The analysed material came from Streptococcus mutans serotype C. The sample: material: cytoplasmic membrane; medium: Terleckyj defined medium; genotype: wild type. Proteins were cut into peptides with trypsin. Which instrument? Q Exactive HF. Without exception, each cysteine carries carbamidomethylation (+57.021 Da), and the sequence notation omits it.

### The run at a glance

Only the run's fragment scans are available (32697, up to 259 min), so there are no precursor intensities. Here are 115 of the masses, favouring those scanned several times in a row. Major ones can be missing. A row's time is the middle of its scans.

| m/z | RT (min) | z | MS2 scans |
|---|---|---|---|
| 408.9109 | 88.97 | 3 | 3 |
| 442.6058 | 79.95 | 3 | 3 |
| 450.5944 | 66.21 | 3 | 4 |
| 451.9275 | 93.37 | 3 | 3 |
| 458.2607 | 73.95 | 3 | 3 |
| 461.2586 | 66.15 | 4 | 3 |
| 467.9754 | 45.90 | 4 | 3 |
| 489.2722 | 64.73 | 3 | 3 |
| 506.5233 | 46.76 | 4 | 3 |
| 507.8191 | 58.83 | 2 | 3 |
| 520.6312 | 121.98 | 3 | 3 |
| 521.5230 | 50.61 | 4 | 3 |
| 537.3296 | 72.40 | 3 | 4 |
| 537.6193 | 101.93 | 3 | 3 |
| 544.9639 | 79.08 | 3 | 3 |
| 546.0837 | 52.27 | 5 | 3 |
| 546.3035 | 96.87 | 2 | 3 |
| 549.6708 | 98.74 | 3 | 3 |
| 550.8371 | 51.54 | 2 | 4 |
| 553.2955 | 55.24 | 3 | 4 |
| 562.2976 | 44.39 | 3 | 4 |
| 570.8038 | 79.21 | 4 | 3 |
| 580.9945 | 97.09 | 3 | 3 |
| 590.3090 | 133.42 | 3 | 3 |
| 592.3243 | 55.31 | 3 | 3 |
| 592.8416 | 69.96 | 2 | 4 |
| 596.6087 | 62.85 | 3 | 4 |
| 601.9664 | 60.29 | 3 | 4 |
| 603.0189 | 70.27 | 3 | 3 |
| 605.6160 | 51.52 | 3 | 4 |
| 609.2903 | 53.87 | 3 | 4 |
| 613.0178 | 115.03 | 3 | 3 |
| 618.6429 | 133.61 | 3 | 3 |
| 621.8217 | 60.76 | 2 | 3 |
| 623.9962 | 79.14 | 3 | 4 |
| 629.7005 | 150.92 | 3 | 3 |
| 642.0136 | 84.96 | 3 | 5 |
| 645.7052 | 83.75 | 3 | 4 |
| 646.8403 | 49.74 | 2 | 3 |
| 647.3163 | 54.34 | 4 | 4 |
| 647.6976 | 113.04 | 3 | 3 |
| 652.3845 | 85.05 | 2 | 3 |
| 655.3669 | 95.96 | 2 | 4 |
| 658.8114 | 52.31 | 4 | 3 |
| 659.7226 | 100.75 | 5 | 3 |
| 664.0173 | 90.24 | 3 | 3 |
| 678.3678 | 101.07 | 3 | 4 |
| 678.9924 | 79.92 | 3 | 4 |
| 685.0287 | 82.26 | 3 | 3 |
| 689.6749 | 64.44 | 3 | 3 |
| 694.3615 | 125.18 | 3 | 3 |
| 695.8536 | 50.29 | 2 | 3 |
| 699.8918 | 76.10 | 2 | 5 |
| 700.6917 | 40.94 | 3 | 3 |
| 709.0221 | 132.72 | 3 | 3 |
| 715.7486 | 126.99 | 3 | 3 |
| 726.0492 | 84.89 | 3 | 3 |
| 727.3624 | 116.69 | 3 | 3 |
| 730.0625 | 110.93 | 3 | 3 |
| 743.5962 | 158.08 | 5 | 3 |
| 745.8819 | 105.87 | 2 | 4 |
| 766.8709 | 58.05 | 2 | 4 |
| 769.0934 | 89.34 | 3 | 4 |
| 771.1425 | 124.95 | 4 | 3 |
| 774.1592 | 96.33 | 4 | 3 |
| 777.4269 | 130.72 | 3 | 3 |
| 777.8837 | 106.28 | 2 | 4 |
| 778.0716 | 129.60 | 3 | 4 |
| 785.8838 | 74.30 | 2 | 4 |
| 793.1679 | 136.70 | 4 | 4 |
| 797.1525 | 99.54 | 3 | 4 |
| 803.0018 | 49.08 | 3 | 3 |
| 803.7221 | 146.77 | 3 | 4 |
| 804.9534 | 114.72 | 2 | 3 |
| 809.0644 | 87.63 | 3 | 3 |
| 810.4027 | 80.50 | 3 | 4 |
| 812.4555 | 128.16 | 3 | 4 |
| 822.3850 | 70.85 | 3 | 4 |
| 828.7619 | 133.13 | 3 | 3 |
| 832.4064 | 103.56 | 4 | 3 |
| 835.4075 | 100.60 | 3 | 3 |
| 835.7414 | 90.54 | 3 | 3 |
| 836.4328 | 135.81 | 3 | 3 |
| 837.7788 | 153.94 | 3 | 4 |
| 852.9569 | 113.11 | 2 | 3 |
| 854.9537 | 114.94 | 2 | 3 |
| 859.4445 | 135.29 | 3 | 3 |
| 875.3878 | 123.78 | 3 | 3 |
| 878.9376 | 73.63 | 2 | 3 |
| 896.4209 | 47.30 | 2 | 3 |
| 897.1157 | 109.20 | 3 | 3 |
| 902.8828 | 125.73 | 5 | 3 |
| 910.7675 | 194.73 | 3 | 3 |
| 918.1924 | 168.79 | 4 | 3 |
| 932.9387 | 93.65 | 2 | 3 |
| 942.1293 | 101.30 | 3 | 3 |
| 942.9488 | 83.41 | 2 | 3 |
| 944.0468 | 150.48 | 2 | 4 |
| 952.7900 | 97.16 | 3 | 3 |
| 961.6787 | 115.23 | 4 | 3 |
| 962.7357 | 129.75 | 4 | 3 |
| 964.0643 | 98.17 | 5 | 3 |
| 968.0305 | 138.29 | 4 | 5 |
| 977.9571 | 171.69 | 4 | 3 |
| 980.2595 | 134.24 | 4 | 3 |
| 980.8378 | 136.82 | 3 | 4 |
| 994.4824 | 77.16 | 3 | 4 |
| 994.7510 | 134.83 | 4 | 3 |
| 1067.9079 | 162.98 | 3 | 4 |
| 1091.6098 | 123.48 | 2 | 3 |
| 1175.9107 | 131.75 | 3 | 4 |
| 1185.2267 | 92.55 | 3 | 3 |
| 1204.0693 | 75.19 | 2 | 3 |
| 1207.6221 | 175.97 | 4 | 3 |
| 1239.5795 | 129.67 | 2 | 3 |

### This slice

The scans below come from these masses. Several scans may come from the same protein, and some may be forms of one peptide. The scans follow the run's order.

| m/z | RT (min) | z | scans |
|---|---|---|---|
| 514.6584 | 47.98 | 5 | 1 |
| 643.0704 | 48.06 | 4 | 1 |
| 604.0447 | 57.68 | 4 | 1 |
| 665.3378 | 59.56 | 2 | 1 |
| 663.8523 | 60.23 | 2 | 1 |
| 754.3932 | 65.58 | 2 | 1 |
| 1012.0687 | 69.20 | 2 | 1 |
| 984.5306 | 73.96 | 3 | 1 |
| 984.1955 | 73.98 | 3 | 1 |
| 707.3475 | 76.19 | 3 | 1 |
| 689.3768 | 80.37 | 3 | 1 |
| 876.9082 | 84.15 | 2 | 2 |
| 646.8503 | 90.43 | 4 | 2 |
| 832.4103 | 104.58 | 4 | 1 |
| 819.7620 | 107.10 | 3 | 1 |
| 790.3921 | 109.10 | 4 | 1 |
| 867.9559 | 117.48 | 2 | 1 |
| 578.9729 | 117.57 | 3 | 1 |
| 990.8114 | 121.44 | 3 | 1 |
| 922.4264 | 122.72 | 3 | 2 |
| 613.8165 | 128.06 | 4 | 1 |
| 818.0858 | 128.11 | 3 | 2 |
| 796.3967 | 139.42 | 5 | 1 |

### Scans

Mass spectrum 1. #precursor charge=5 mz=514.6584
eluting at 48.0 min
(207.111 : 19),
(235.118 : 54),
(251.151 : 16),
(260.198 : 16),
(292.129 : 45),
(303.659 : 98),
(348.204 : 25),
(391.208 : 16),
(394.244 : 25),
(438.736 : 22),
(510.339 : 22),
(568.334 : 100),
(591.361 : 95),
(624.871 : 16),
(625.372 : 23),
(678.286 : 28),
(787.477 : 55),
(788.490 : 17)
Match: RAYDGDKGPNTGGMGAYAPVPHLPK
Conf.: 0.60
Source protein: Phosphoribosylamine--glycine ligase (purD, Q8DWJ7), if the peptide is right
Peak assignments: int GAY at 292.129, int PHL at 348.204, b3 at 391.208, y7 2+ at 394.244, y5 at 591.361, b6 at 678.286, y7 at 787.477

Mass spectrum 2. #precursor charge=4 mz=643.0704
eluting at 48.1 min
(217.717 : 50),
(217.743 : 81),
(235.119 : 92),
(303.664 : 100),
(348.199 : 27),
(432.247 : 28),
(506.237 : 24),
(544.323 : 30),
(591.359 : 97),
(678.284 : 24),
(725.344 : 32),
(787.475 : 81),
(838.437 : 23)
Match: RAYDGDKGPNTGGMGAYAPVPHLPK
Conf.: 0.60
Source protein: Phosphoribosylamine--glycine ligase (purD, Q8DWJ7), if the peptide is right
Peak assignments: b4 at 506.237, int PVPHL at 544.323, y5 at 591.359, b6 at 678.284, y7 at 787.475

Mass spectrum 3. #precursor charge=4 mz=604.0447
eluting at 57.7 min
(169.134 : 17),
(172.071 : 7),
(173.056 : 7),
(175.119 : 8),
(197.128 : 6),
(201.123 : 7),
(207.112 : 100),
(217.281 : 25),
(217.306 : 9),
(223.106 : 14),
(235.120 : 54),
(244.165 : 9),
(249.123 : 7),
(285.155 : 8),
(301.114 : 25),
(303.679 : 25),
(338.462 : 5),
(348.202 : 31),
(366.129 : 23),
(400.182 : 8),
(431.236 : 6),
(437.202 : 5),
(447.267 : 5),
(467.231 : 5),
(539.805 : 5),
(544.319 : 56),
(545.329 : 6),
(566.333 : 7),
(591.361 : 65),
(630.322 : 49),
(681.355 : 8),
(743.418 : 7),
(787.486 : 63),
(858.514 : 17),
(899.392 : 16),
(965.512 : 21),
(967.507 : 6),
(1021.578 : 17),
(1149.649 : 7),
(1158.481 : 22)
Match: AYDGDKGPNTGGMGAYAPVPHLPK
Conf.: 0.90
Source protein: Phosphoribosylamine--glycine ligase (purD, Q8DWJ7)
Peak assignments: a2 at 207.112, y2 at 244.165, int PHL at 348.202, int PVPH at 431.236, y5 at 591.361, y7 at 787.486, y8 at 858.514, y9 at 1021.578, y11 at 1149.649

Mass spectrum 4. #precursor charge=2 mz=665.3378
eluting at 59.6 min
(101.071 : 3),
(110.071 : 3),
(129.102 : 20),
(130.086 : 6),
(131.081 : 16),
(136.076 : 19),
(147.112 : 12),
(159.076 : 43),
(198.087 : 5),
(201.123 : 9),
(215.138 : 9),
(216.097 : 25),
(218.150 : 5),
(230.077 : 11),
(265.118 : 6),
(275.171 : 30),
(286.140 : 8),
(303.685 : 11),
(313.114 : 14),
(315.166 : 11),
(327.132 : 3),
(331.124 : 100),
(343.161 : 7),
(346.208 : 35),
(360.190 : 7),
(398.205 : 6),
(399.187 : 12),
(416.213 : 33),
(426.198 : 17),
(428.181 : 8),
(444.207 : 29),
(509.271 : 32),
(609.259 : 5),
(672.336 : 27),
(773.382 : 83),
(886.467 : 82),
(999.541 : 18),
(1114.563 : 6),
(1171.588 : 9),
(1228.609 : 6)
Match: TGGDIITYYAGAK
Conf.: 0.99
Source protein: Phosphoribosylamine--glycine ligase (purD, Q8DWJ7)
Peak assignments: y1-H2O at 129.102, y1-NH3 at 130.086, a2 at 131.081, Imm-Y at 136.076, y1 at 147.112, b2 at 159.076, b3-H2O at 198.087, y2-NH3 at 201.123, int IT at 215.138, b3 at 216.097, y2 at 218.150, int GGD at 230.077, int TY at 265.118, y3 at 275.171, int GDI at 286.140, b4-H2O at 313.114, int YY at 327.132, b4 at 331.124, int GGDI at 343.161, y4 at 346.208, a5 at 416.213, b5-H2O at 426.198, int TYY at 428.181, b5 at 444.207, y5 at 509.271, y6 at 672.336, y7 at 773.382, y8 at 886.467, y9 at 999.541, y11 at 1171.588, y12 at 1228.609

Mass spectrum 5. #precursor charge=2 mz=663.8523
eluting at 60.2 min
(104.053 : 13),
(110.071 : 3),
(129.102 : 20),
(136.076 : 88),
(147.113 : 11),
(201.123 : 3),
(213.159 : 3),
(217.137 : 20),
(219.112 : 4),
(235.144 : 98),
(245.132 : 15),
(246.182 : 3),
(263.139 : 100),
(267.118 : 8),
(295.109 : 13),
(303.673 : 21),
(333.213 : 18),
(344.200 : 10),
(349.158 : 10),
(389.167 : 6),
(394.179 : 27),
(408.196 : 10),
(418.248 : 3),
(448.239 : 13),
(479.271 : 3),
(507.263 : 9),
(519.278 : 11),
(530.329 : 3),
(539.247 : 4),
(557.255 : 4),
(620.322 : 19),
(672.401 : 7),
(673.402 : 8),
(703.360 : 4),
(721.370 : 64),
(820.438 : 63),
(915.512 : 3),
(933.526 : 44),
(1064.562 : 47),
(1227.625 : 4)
Match: VYMLVTTADSVK
Conf.: 0.99
Source protein: Phosphoribosylamine--glycine ligase (purD, Q8DWJ7)
Peak assignments: Imm-M at 104.053, y1-H2O at 129.102, Imm-Y at 136.076, y1 at 147.113, int VT at 201.123, int LV at 213.159, int ML-CO at 217.137, a2 at 235.144, int ML at 245.132, y2 at 246.182, b2 at 263.139, int YM-CO at 267.118, int YM at 295.109, y3 at 333.213, int MLV at 344.200, int TTAD at 389.167, b3 at 394.179, int YML at 408.196, y4 at 448.239, a4 at 479.271, b4 at 507.263, y5 at 519.278, y6 at 620.322, y7-H2O at 703.360, y7 at 721.370, y8 at 820.438, y9-H2O at 915.512, y9 at 933.526, y10 at 1064.562, y11 at 1227.625

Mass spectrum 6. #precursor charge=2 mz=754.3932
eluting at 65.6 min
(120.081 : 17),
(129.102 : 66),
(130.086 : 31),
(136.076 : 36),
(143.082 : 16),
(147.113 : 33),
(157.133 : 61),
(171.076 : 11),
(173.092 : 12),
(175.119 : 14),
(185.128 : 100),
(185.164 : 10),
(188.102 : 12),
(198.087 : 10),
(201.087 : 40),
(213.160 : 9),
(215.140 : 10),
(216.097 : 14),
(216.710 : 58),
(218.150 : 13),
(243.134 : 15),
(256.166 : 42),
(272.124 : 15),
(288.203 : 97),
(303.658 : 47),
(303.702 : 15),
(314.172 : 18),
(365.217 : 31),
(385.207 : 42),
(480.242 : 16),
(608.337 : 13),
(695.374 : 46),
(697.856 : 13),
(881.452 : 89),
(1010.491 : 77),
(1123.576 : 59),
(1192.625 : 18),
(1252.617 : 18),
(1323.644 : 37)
Match: LAAELEWSKDFAK
Conf.: 0.99
Source protein: Phosphoribosylamine--glycine ligase (purD, Q8DWJ7)
Peak assignments: Imm-F at 120.081, y1-H2O at 129.102, y1-NH3 at 130.086, int AA at 143.082, y1 at 147.113, a2 at 157.133, int AE-CO at 173.092, b2 at 185.128, int AE at 201.087, int EL-CO at 215.140, y2 at 218.150, int EL at 243.134, b3 at 256.166, int AAE at 272.124, int AEL at 314.172, y3 at 365.217, b4 at 385.207, y4 at 480.242, y5 at 608.337, y6 at 695.374, y12 2+ at 697.856, y7 at 881.452, y8 at 1010.491, y9 at 1123.576, y10 at 1252.617, y11 at 1323.644

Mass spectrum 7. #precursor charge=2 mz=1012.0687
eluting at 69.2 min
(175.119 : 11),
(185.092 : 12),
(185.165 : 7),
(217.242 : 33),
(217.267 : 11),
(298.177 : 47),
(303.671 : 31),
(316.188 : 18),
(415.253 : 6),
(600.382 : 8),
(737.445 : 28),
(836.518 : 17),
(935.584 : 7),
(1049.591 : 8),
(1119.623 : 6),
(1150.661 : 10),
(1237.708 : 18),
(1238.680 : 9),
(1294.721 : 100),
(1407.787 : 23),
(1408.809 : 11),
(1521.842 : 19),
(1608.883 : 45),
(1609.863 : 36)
Match: TTLVSNLGSTNVVHQALIR
Conf.: 0.99
Source protein: Osmoprotectant ABC transporter substrate-binding protein (IGS65_007395, A0AAX1K1X3)
Peak assignments: y1 at 175.119, b2-H2O at 185.092, b3-H2O at 298.177, b3 at 316.188, b4 at 415.253, y5 at 600.382, y6 at 737.445, y7 at 836.518, y8 at 935.584, y10 at 1150.661, y11 at 1237.708, y12 at 1294.721, y13 at 1407.787, y14 at 1521.842, y15 at 1608.883

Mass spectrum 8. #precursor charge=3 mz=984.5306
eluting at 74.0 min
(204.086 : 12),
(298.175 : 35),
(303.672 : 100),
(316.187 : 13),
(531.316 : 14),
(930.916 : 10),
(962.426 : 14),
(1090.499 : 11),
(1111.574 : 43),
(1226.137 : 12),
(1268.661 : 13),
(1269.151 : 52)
Match: TTLVSNLGSTNVVHQALIRNDADIAATR as its M+1 isotope
Conf.: 0.60
Source protein: Osmoprotectant ABC transporter substrate-binding protein (IGS65_007395, A0AAX1K1X3), if the peptide is right
Peak assignments: b3-H2O at 298.175, b3 at 316.187, y5 at 531.316, y21 2+ at 1111.574, y24 2+ at 1268.661

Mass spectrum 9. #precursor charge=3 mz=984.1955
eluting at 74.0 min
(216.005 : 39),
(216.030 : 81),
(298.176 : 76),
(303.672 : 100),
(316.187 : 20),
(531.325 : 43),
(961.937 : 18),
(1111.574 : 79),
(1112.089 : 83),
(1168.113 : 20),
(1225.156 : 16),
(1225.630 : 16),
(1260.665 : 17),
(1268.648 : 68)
Match: TTLVSNLGSTNVVHQALIRNDADIAATR
Conf.: 0.60
Source protein: Osmoprotectant ABC transporter substrate-binding protein (IGS65_007395, A0AAX1K1X3), if the peptide is right
Peak assignments: b3-H2O at 298.176, b3 at 316.187, y5 at 531.325, y21 2+ at 1111.574, y22 2+ at 1168.113, y23 2+ at 1225.156, y24 2+ at 1268.648

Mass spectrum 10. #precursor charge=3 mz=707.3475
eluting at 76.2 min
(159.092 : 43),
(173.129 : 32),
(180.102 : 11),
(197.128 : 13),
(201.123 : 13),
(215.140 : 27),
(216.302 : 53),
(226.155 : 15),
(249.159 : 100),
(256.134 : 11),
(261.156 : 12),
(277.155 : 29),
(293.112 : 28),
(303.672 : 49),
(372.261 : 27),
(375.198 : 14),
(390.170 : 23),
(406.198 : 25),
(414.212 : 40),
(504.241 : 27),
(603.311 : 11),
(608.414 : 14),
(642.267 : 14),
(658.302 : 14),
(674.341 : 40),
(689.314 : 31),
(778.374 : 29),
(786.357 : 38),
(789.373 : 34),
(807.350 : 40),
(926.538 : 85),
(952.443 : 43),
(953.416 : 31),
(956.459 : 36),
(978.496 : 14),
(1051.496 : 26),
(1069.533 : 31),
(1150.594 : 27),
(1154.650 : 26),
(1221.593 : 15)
Match: HIYPM[+15.9949]QIGLVYDAVENNK
Conf.: 0.90
Source protein: Osmoprotectant ABC transporter substrate-binding protein (IGS65_007395, A0AAX1K1X3)
Peak assignments: b4 2+ at 256.134, y2 at 261.156, y3 at 375.198, b3 at 414.212, y4 at 504.241, y5 at 603.311, b5 at 658.302, y6 at 674.341, b6 at 786.357, y7 at 789.373, y8 at 952.443, b8 at 956.459, y9 at 1051.496, b9 at 1069.533, b10-H2O at 1150.594, y11 at 1221.593

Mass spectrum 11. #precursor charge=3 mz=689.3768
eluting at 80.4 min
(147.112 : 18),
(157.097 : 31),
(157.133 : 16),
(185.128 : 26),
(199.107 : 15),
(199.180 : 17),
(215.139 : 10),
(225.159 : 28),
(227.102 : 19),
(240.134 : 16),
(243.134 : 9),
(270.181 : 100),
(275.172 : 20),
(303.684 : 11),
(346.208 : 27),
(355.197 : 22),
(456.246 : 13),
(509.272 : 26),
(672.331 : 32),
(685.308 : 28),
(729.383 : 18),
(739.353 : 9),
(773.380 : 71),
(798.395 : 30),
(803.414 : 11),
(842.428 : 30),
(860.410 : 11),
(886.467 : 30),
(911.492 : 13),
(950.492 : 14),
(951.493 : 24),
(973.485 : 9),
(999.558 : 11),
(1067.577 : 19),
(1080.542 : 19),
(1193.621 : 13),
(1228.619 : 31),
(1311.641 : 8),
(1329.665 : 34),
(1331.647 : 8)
Compared with scan 4, the neutral mass is about 736.45 Da heavier. Recurring here: that scan's y3, y4, y5, y6, y7, y8, y9 and y12. Moved by the same mass: scan 4's b4 to 1067.577 (b11 here).
Match: GVLLPEKTGGDIITYYAGAK
Conf.: 0.99
Source protein: Phosphoribosylamine--glycine ligase (purD, Q8DWJ7)
Peak assignments: y1 at 147.112, b2 at 157.097, int PE-CO at 199.107, int IT at 215.139, int PE at 227.102, b3 at 270.181, y3 at 275.172, y4 at 346.208, int PEK at 355.197, int PEKT at 456.246, y5 at 509.272, y6 at 672.331, y14 2+ at 729.383, y7 at 773.380, y16 2+ at 842.428, y8 at 886.467, b19-H2O 2+ at 951.493, y9 at 999.558, b11 at 1067.577, y12 at 1228.619, y13 at 1329.665

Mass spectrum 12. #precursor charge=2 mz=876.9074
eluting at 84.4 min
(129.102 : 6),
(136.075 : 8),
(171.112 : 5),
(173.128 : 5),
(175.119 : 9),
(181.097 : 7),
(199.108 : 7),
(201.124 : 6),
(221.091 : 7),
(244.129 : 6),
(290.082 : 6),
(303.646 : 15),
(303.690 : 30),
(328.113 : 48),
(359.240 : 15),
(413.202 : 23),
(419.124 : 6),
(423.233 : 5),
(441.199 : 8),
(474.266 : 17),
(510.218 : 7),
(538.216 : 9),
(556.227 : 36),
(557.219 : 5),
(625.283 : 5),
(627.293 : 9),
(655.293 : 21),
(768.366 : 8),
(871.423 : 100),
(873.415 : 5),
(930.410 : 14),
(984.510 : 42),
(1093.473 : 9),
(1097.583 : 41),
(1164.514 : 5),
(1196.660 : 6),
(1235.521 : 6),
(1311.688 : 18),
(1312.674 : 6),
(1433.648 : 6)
Match: YGVPTAAYGTFSDFEK
Conf.: 0.90
Source protein: Phosphoribosylamine--glycine ligase (purD, Q8DWJ7)
Peak assignments: y1-H2O at 129.102, Imm-Y at 136.075, b2 at 221.091, y5 at 625.283, y7 at 873.415, y8 at 930.410, y9 at 1093.473, y10 at 1164.514, y13 at 1433.648

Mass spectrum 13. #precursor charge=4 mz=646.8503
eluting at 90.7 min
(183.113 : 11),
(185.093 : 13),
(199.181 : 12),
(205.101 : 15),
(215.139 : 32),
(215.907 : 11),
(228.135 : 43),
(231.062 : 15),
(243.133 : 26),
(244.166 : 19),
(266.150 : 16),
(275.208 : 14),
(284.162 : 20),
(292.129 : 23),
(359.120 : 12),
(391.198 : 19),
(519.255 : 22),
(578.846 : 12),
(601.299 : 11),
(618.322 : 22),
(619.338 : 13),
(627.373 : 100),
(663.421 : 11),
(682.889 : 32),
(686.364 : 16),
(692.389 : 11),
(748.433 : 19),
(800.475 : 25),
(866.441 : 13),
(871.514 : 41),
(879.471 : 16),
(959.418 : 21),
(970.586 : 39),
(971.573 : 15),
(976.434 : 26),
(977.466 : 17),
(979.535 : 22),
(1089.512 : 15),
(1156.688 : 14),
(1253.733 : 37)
Match: LNYQVDDQLLEPSVVAHQFLKK
Conf.: 0.99
Source protein: Osmoprotectant ABC transporter substrate-binding protein (IGS65_007395, A0AAX1K1X3)
Peak assignments: int PS at 185.093, int LE-CO at 215.139, b2 at 228.135, int DD at 231.062, int LE at 243.133, int PSV-H2O at 266.150, y2 at 275.208, int PSV at 284.162, int YQ at 292.129, int DDQ at 359.120, b3 at 391.198, b4 at 519.255, y10 2+ at 578.846, b5-NH3 at 601.299, b5 at 618.322, y11 2+ at 627.373, y5 at 663.421, y12-H2O 2+ at 682.889, y13 2+ at 748.433, y6 at 800.475, y7 at 871.514, b8-NH3 at 959.418, y8 at 970.586, b8 at 976.434, b9 at 1089.512, y10 at 1156.688, y11 at 1253.733

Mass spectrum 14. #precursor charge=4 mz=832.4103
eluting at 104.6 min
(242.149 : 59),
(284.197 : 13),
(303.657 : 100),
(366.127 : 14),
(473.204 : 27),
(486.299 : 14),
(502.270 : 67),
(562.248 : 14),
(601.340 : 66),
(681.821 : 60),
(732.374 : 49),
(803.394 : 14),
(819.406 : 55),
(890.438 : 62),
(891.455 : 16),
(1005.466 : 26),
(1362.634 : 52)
Match: IQSYDLTILEDNKHFFPPYDASMVVNNR
Conf.: 0.90
Source protein: Osmoprotectant ABC transporter substrate-binding protein (IGS65_007395, A0AAX1K1X3)
Peak assignments: b2 at 242.149, int SYD at 366.127, y4 at 502.270, y5 at 601.340, y12 2+ at 681.821, y6 at 732.374, b7-H2O at 803.394, y7 at 819.406, y8 at 890.438, y9 at 1005.466, y12 at 1362.634

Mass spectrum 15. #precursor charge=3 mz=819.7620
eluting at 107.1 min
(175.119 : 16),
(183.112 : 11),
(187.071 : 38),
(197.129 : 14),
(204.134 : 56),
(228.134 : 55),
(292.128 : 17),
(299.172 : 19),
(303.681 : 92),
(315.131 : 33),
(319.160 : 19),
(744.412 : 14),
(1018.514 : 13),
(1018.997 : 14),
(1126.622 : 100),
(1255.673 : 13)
Against scan 13, this peptide measures about 127.11 Da lighter. The peaks in common include scan 13's b2. Shifted by that mass: that scan's y7 to 744.412 (y6 here), y11 to 1126.622 (y10 here).
Match: LNYQVDDQLLEPSVVAHQ[+0.9840]FLK
Conf.: 0.80
Source protein: Osmoprotectant ABC transporter substrate-binding protein (IGS65_007395, A0AAX1K1X3), if the peptide is right
Peak assignments: y3 2+ at 204.134, b2 at 228.134, int YQ at 292.128, y6 at 744.412, y10 at 1126.622, y11 at 1255.673

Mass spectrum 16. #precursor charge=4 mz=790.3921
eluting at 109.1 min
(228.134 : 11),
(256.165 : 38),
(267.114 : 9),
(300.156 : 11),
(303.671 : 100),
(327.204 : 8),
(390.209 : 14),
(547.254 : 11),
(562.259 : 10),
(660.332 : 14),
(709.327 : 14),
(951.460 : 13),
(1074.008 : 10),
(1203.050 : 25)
Match: GVVVAETVEQAVEAAHEM[+15.9949]LLDNKFGDSGAR
Conf.: 0.60
Source protein: Phosphoribosylamine--glycine ligase (purD, Q8DWJ7), if the peptide is right
Peak assignments: b3 at 256.165, int VAE at 300.156, y4 at 390.209, y6 at 562.259, y7 at 709.327, y9 at 951.460, y20 2+ at 1074.008

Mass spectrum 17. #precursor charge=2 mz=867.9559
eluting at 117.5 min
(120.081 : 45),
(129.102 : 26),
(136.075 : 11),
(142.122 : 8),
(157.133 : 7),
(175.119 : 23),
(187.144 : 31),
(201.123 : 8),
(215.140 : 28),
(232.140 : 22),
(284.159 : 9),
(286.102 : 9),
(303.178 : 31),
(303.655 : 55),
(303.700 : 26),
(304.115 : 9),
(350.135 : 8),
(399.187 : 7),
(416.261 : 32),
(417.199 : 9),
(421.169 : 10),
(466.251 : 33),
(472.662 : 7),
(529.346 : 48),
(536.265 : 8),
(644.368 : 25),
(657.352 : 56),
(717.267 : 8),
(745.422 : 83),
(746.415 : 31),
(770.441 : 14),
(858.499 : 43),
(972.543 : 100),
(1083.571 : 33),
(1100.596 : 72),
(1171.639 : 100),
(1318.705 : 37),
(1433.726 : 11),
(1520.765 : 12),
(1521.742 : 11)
Match: LTSDFAQNITDILAGR
Conf.: 0.99
Source protein: Phosphoribosylamine--glycine ligase (purD, Q8DWJ7)
Peak assignments: Imm-F at 120.081, y1 at 175.119, a2 at 187.144, b2 at 215.140, y2 at 232.140, b3-H2O at 284.159, int TSD-H2O at 286.102, y3 at 303.178, int TSD at 304.115, int SDF at 350.135, b4-H2O at 399.187, y4 at 416.261, b4 at 417.199, int SDFA at 421.169, y5 at 529.346, y6 at 644.368, y7 at 745.422, y8 at 858.499, y9 at 972.543, y10-NH3 at 1083.571, y10 at 1100.596, y11 at 1171.639, y12 at 1318.705, y13 at 1433.726, y14 at 1520.765

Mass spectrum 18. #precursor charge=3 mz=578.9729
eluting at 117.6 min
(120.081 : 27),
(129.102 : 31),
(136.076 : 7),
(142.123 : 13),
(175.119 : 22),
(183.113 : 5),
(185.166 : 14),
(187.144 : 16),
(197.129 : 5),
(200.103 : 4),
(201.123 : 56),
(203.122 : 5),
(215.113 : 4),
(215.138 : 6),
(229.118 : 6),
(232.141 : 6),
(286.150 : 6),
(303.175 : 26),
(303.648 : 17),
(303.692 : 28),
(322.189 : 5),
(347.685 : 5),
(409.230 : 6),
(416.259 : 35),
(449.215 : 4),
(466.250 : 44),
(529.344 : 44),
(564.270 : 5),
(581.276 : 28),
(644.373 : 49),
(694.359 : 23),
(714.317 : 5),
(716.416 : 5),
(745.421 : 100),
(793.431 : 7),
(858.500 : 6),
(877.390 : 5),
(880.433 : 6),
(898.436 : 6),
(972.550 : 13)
Same neutral mass as scan 17, in a different charge state and at about the same time. The peaks in common include that scan's y2, y3, y4, y5, y6, y7, y8 and y9.
Match: LTSDFAQNITDILAGR
Conf.: 0.99
Source protein: Phosphoribosylamine--glycine ligase (purD, Q8DWJ7)
Peak assignments: Imm-F at 120.081, y1 at 175.119, a2 at 187.144, b2-H2O at 197.129, int AQ at 200.103, int DI-CO at 201.123, y2-NH3 at 215.113, b2 at 215.138, int DI at 229.118, y2 at 232.141, y3-NH3 at 286.150, y3 at 303.175, y4 at 416.259, y5 at 529.344, b5 at 564.270, y6 at 644.373, y7 at 745.421, y8 at 858.500, b8 at 877.390, y9 at 972.550
Probable second peptide in the scan: ALHDNFSIKEGLMTTIHAYTGDQMVLDGPHR (6+, m/z 578.79): b3 at 322.189, y3 at 409.230, y4 at 466.250, y5 at 581.276, y6 at 694.359, y7 at 793.431, b8 at 898.436

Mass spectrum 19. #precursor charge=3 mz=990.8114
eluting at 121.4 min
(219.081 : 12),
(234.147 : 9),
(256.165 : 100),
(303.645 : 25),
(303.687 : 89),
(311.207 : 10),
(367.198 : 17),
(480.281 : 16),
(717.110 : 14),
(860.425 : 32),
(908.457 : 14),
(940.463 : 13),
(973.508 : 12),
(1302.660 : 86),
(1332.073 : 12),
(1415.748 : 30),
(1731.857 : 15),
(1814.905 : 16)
Match: IAAMSTTESSIM[+15.9949]ANMISELINHELGYK
Conf.: 0.50
Other contenders: IAAM[+15.9949]STTESSIMANMISELINHELGYK, probability 0.35; IAAMSTTESSIMANM[+15.9949]ISELINHELGYK, probability 0.05
Same sequence; the site is what is uncertain.
Source protein: Osmoprotectant ABC transporter substrate-binding protein (IGS65_007395, A0AAX1K1X3)
Peak assignments, taking the likeliest candidate: int MS at 219.081, b3 at 256.165, y3 at 367.198, y4 at 480.281, y7 at 860.425, y8 at 973.508, y11 at 1302.660, y12 at 1415.748, y15 at 1731.857, y16-CH4SO at 1814.905

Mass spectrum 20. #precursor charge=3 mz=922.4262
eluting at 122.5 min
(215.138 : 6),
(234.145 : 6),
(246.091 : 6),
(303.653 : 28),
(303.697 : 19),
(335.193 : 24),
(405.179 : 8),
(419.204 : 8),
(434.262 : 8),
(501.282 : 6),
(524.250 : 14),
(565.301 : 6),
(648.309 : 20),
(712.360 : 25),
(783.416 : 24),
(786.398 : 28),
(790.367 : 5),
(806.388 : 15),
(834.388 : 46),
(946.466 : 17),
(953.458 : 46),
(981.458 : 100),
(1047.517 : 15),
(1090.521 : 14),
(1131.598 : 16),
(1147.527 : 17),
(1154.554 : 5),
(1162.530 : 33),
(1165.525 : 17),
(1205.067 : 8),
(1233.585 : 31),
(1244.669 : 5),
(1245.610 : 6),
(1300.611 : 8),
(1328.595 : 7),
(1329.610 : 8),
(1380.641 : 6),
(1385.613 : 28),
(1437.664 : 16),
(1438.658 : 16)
Match: RFDQTWFPSYGFADTYAFMVTSK
Conf.: 0.99
Source protein: Osmoprotectant ABC transporter substrate-binding protein (IGS65_007395, A0AAX1K1X3)
Peak assignments: y2 at 234.145, y3 at 335.193, int PSYG at 405.179, b3 at 419.204, y4 at 434.262, y5 at 565.301, b5 at 648.309, y6 at 712.360, y7 at 783.416, a6 at 806.388, b6 at 834.388, y8 at 946.466, a7 at 953.458, b7 at 981.458, y9 at 1047.517, b9-H2O at 1147.527, y10 at 1162.530, b9 at 1165.525, y11 at 1233.585, a10 at 1300.611, b10 at 1328.595, y12 at 1380.641, b11 at 1385.613, y13 at 1437.664, y13 iso1 at 1438.658

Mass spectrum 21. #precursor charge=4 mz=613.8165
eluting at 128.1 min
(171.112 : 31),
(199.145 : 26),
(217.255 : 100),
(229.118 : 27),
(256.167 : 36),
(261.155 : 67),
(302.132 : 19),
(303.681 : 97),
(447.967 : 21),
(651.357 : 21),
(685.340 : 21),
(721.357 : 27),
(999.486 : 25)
Match: GVVVAETVEQAVEAAHEMLLDNK
Conf.: 0.60
Source protein: Phosphoribosylamine--glycine ligase (purD, Q8DWJ7), if the peptide is right
Peak assignments: b3 at 256.167, y2 at 261.155, int AET at 302.132, y12 2+ at 685.340, y8 at 999.486

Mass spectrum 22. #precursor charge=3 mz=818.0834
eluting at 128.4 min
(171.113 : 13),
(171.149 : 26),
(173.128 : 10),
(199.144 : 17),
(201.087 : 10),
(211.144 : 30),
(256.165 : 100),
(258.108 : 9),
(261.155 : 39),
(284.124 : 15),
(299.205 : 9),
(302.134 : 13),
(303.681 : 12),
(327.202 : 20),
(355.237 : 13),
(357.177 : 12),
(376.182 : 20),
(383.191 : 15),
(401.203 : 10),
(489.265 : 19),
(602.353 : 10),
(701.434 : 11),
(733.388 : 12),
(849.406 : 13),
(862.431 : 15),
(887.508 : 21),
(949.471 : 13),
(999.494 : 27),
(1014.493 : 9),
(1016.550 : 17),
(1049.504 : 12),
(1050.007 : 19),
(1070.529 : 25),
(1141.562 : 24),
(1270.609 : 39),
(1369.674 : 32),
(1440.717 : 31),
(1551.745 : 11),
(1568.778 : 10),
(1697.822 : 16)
Match: GVVVAETVEQAVEAAHEMLLDNK
Conf.: 0.99
Source protein: Phosphoribosylamine--glycine ligase (purD, Q8DWJ7)
Peak assignments: int VA at 171.113, int VV-CO at 171.149, int VV at 199.144, int AE at 201.087, b3 at 256.165, int EQ at 258.108, y2 at 261.155, int AET-H2O at 284.124, int AET at 302.134, b4 at 355.237, int VEQ at 357.177, y3 at 376.182, int VAET at 401.203, y4 at 489.265, y5 at 602.353, y6 at 733.388, y15 2+ at 849.406, y7 at 862.431, y17 2+ at 949.471, y8 at 999.494, y19 2+ at 1049.504, y19 2+ iso1 at 1050.007, y9 at 1070.529, y10 at 1141.562, y11 at 1270.609, y12 at 1369.674, y13 at 1440.717, y14-NH3 at 1551.745, y14 at 1568.778, y15 at 1697.822

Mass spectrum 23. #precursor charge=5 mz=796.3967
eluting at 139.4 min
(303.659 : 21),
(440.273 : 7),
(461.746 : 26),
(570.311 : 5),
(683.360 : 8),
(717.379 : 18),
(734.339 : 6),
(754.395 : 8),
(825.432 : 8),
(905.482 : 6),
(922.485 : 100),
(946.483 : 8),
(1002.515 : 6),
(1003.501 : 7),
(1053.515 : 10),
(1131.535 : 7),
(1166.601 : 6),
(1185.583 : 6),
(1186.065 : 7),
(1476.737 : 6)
Match: VVIEEFLDGEEFSLFAFVNGDKFYIM[+15.9949]PAAQDHKR
Conf.: 0.90
Source protein: Phosphoribosylamine--glycine ligase (purD, Q8DWJ7)
Peak assignments: y3 at 440.273, y8 2+ at 461.746, b5 at 570.311, y5 at 683.360, b6 at 717.379, y6 at 754.395, y7 at 825.432, y8 at 922.485, b9 at 1002.515, y17 2+ at 1003.501

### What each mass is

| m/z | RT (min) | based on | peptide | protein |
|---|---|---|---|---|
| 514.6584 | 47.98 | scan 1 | RAYDGDKGPNTGGMGAYAPVPHLPK (uncertain) | purD, if the peptide is right |
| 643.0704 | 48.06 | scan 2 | RAYDGDKGPNTGGMGAYAPVPHLPK (uncertain) | purD, if the peptide is right |
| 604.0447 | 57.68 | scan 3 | AYDGDKGPNTGGMGAYAPVPHLPK | purD |
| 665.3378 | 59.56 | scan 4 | TGGDIITYYAGAK | purD |
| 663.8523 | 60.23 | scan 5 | VYMLVTTADSVK | purD |
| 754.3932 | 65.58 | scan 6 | LAAELEWSKDFAK | purD |
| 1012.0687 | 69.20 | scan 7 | TTLVSNLGSTNVVHQALIR | Osmoprotectant ABC transporter substrate-binding protein (A0AAX1K1X3) |
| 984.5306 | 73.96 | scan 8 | TTLVSNLGSTNVVHQALIRNDADIAATR as its M+1 isotope (uncertain) | Osmoprotectant ABC transporter substrate-binding protein (A0AAX1K1X3), if the peptide is right |
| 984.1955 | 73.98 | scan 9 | TTLVSNLGSTNVVHQALIRNDADIAATR (uncertain) | Osmoprotectant ABC transporter substrate-binding protein (A0AAX1K1X3), if the peptide is right |
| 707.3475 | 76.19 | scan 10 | HIYPM[+15.9949]QIGLVYDAVENNK | Osmoprotectant ABC transporter substrate-binding protein (A0AAX1K1X3) |
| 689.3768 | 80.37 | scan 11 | GVLLPEKTGGDIITYYAGAK | purD |
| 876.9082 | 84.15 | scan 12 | YGVPTAAYGTFSDFEK | purD |
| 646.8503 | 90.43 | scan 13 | LNYQVDDQLLEPSVVAHQFLKK | Osmoprotectant ABC transporter substrate-binding protein (A0AAX1K1X3) |
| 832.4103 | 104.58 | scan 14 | IQSYDLTILEDNKHFFPPYDASMVVNNR | Osmoprotectant ABC transporter substrate-binding protein (A0AAX1K1X3) |
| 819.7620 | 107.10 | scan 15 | LNYQVDDQLLEPSVVAHQ[+0.9840]FLK (uncertain) | Osmoprotectant ABC transporter substrate-binding protein (A0AAX1K1X3), if the peptide is right |
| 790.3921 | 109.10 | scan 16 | GVVVAETVEQAVEAAHEM[+15.9949]LLDNKFGDSGAR (uncertain) | purD, if the peptide is right |
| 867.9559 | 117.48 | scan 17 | LTSDFAQNITDILAGR | purD |
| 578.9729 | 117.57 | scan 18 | LTSDFAQNITDILAGR | purD |
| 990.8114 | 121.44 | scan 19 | IAAMSTTESSIM[+15.9949]ANMISELINHELGYK (site uncertain) | Osmoprotectant ABC transporter substrate-binding protein (A0AAX1K1X3) |
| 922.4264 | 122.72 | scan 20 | RFDQTWFPSYGFADTYAFMVTSK | Osmoprotectant ABC transporter substrate-binding protein (A0AAX1K1X3) |
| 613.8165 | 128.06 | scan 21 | GVVVAETVEQAVEAAHEMLLDNK (uncertain) | purD, if the peptide is right |
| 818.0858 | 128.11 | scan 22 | GVVVAETVEQAVEAAHEMLLDNK | purD |
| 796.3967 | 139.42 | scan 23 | VVIEEFLDGEEFSLFAFVNGDKFYIM[+15.9949]PAAQDHKR | purD |

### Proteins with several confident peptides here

- Scans 3, 4, 5, 6, 11, 12, 17, 18, 22 and 23: 9 peptides of Phosphoribosylamine--glycine ligase (purD, Q8DWJ7). These scans cover residues 96-108, 114-129, 153-175, 183-240, 301-316, 345-364 and 379-390 of its 419 residues. Scans 1, 2, 16 and 21 may belong here too.
- Scans 7, 10, 13, 14, 19 and 20: 6 peptides of Osmoprotectant ABC transporter substrate-binding protein (IGS65_007395, A0AAX1K1X3). These scans cover residues 40-85, 126-148, 197-214, 227-254 and 281-302 of its 311 residues. Scans 8, 9 and 15 may belong here too.